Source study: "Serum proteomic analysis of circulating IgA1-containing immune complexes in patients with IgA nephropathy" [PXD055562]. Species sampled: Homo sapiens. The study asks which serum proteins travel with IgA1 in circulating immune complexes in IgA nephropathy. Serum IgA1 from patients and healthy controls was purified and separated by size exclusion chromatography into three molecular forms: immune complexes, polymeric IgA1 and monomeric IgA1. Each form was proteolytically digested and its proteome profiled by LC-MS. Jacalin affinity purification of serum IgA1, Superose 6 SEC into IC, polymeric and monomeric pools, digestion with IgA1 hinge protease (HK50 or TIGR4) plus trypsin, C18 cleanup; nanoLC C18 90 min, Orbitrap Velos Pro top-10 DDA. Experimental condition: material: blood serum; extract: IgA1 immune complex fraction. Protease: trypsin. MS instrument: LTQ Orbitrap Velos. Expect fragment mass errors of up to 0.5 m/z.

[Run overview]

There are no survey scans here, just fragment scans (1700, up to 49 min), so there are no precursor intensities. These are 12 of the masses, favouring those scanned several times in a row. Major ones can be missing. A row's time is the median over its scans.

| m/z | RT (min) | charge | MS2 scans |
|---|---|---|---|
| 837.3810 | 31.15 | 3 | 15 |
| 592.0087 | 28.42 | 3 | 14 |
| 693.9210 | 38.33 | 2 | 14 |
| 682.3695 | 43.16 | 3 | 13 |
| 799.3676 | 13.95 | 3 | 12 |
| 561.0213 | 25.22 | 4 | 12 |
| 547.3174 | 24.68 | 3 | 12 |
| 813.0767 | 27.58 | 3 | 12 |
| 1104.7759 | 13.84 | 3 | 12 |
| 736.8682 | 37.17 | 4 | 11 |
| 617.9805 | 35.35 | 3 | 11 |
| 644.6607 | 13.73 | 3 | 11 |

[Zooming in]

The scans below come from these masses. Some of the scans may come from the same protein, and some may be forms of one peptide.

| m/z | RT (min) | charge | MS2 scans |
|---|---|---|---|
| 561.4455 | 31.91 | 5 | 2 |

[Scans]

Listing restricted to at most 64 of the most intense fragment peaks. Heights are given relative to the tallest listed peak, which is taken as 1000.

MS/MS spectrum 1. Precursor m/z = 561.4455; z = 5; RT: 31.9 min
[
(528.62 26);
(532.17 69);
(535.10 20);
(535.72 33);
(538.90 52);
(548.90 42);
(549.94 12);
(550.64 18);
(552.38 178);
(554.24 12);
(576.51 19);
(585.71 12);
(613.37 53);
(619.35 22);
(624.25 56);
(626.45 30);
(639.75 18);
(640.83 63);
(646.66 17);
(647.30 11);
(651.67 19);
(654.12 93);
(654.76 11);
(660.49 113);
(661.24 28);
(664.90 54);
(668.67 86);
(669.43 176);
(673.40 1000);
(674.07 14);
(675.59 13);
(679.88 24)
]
Best hit: SPM(ox)M(ox)PENAENEGDALLQFTAEFSSR
Confidence: low
Ion assignments: b12 2+ at 660.49

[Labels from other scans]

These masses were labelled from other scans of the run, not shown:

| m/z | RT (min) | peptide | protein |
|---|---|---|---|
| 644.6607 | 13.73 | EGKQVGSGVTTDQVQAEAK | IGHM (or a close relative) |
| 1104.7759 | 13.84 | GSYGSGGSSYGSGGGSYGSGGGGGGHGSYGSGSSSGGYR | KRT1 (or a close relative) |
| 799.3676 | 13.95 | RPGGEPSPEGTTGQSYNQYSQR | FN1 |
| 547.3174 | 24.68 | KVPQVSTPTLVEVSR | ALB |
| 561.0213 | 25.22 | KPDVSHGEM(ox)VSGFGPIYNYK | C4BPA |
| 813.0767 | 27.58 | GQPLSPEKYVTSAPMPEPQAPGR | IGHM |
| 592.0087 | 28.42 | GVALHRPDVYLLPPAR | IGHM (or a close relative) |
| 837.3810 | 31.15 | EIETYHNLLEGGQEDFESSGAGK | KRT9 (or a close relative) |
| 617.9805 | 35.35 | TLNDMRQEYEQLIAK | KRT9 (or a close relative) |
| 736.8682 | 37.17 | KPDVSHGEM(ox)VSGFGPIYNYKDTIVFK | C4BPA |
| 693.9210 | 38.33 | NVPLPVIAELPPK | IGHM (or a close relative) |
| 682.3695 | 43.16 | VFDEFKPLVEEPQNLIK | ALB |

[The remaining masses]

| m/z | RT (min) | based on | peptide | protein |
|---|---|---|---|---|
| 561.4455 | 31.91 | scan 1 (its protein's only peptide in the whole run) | SPM(ox)M(ox)PENAENEGDALLQFTAEFSSR (uncertain) | FAF1, if the peptide is right (rests on one peptide) |